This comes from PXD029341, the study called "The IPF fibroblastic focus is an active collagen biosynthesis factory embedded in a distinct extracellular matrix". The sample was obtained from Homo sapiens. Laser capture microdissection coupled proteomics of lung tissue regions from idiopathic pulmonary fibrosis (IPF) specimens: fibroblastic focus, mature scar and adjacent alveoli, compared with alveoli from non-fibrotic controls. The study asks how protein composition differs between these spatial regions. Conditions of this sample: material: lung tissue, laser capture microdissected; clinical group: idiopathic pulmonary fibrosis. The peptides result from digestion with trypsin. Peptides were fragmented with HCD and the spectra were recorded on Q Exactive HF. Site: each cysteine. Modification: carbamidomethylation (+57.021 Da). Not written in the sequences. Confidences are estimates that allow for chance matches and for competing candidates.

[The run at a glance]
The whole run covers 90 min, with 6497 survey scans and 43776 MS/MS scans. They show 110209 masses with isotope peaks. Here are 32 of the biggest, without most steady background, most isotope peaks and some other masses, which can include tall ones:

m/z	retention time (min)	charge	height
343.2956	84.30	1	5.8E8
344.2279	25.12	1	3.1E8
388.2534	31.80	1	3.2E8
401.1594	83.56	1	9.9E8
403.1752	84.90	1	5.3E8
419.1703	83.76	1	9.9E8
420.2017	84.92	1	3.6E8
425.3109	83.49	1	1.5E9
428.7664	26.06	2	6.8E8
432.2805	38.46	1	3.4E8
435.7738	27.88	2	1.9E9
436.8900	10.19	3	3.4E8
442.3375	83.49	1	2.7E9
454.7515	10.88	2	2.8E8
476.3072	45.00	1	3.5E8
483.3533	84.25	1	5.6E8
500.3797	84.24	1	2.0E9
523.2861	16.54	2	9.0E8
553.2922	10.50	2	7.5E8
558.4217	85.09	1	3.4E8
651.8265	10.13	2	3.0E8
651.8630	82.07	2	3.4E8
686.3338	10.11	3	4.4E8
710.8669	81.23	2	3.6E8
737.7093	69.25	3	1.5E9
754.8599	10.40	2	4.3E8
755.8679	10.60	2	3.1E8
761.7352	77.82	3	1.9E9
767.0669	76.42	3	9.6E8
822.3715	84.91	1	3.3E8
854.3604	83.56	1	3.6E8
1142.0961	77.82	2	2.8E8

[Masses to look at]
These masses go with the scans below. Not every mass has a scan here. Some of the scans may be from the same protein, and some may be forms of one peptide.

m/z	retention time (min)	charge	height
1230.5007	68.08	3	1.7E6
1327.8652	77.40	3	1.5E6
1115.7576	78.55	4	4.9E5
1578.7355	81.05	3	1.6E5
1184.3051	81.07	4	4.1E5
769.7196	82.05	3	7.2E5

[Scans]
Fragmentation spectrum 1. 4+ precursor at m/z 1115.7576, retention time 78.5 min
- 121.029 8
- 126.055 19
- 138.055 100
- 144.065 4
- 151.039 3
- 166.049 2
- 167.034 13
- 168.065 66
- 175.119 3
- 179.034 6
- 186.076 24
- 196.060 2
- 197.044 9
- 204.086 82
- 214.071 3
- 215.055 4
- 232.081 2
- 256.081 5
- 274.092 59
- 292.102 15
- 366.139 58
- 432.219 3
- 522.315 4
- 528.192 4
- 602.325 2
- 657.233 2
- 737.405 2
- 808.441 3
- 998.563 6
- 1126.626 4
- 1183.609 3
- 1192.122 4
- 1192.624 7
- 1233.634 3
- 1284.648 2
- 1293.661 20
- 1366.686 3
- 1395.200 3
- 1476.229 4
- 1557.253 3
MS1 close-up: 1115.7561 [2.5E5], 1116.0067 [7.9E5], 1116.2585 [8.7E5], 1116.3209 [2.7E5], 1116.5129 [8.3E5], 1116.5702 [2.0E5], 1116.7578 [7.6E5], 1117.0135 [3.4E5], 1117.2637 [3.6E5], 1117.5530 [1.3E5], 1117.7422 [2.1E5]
Fragment annotation: 138.055 ox HexNAc fragment | 144.065 ox HexNAc fragment | 168.065 ox HexNAc-2H2O | 175.119 y1 | 186.076 ox HexNAc-H2O | 204.086 ox HexNAc | 366.139 ox HexHexNAc | 432.219 y12³⁺ | 522.315 y4 | 528.192 ox Hex2HexNAc | 737.405 y6 | 808.441 y7 | 1192.122 Y0²⁺ | 1192.624 Y0²⁺+i | 1293.661 Y1²⁺ | 1366.686 Y1+Fuc²⁺ | 1395.200 Y2²⁺ | 1476.229 Y3²⁺ | 1557.253 Y4²⁺
ID: LGLSFNSISAVDNGSLANTPHLR, glycosylated (about 2077 Da of glycan, composition uncertain) (90%)
Protein: Decorin (DCN, P07585)

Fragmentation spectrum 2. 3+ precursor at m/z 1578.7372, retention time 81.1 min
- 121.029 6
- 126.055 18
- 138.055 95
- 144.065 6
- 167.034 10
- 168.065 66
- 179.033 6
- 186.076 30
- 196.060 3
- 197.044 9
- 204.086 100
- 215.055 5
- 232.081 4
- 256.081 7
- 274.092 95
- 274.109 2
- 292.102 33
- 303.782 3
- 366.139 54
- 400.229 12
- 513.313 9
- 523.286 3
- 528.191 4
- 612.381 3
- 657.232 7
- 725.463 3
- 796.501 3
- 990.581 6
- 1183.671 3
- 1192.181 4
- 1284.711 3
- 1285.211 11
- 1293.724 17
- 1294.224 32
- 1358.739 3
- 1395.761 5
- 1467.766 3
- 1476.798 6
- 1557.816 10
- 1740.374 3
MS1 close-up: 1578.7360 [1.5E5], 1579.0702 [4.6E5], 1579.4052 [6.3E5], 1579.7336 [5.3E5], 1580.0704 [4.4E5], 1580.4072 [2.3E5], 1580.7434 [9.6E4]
Fragment annotation: 138.055 ox HexNAc fragment | 144.065 ox HexNAc fragment | 168.065 ox HexNAc-2H2O | 186.076 ox HexNAc-H2O | 204.086 ox HexNAc | 274.092 ox NeuAc-H2O | 292.102 ox NeuAc | 366.139 ox HexHexNAc | 400.229 y4 | 513.313 y5 | 523.286 b5-NH3 | 528.191 ox Hex2HexNAc | 612.381 y6 | 657.232 ox HexHexNAcNeuAc | 725.463 y7 | 796.501 y8 | 990.581 y10 | 1192.181 Y0²⁺ | 1293.724 Y1²⁺ | 1294.224 Y1²⁺+i | 1358.739 y14-NH3
ID: QLINALQIN(+2350.83)NTAVGHALVLPAGR (90%)
Protein: Collagen alpha-3(VI) chain (COL6A3, P12111)

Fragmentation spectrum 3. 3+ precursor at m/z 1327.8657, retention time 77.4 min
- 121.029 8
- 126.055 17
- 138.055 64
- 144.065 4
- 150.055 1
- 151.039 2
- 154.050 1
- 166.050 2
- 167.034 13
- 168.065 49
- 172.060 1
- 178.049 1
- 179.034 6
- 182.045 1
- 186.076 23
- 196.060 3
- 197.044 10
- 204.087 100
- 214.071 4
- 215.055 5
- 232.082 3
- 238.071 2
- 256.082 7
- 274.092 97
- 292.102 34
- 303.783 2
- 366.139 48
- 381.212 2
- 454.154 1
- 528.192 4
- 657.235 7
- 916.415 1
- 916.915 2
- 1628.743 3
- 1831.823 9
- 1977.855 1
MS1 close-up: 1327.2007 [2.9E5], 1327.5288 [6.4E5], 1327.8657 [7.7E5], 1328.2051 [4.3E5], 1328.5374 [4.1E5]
Fragment annotation: none made
ID: no reliable match

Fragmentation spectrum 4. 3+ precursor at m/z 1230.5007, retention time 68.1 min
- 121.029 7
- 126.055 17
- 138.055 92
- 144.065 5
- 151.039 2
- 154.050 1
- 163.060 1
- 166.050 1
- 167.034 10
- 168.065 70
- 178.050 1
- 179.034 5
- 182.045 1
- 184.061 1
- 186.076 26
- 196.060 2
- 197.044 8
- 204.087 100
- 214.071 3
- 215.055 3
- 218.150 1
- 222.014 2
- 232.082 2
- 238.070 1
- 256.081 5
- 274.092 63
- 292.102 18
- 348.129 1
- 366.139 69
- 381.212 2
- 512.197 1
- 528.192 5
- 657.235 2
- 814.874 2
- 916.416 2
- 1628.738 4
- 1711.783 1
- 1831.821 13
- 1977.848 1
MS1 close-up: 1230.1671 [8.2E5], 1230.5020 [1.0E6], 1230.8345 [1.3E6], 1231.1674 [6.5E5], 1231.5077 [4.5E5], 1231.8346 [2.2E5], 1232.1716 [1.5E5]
Fragment annotation: none made
ID: not identified

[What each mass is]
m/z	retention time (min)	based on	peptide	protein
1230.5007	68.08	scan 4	unknown	-
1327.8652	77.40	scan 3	unknown	-
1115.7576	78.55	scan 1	LGLSFNSISAVDNGSLANTPHLR carrying about 2077 Da of N-glycan of unsettled composition	DCN
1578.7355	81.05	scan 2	QLINALQIN(+2350.83)NTAVGHALVLPAGR	COL6A3
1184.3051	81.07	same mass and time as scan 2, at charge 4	QLINALQIN(+2350.83)NTAVGHALVLPAGR	COL6A3
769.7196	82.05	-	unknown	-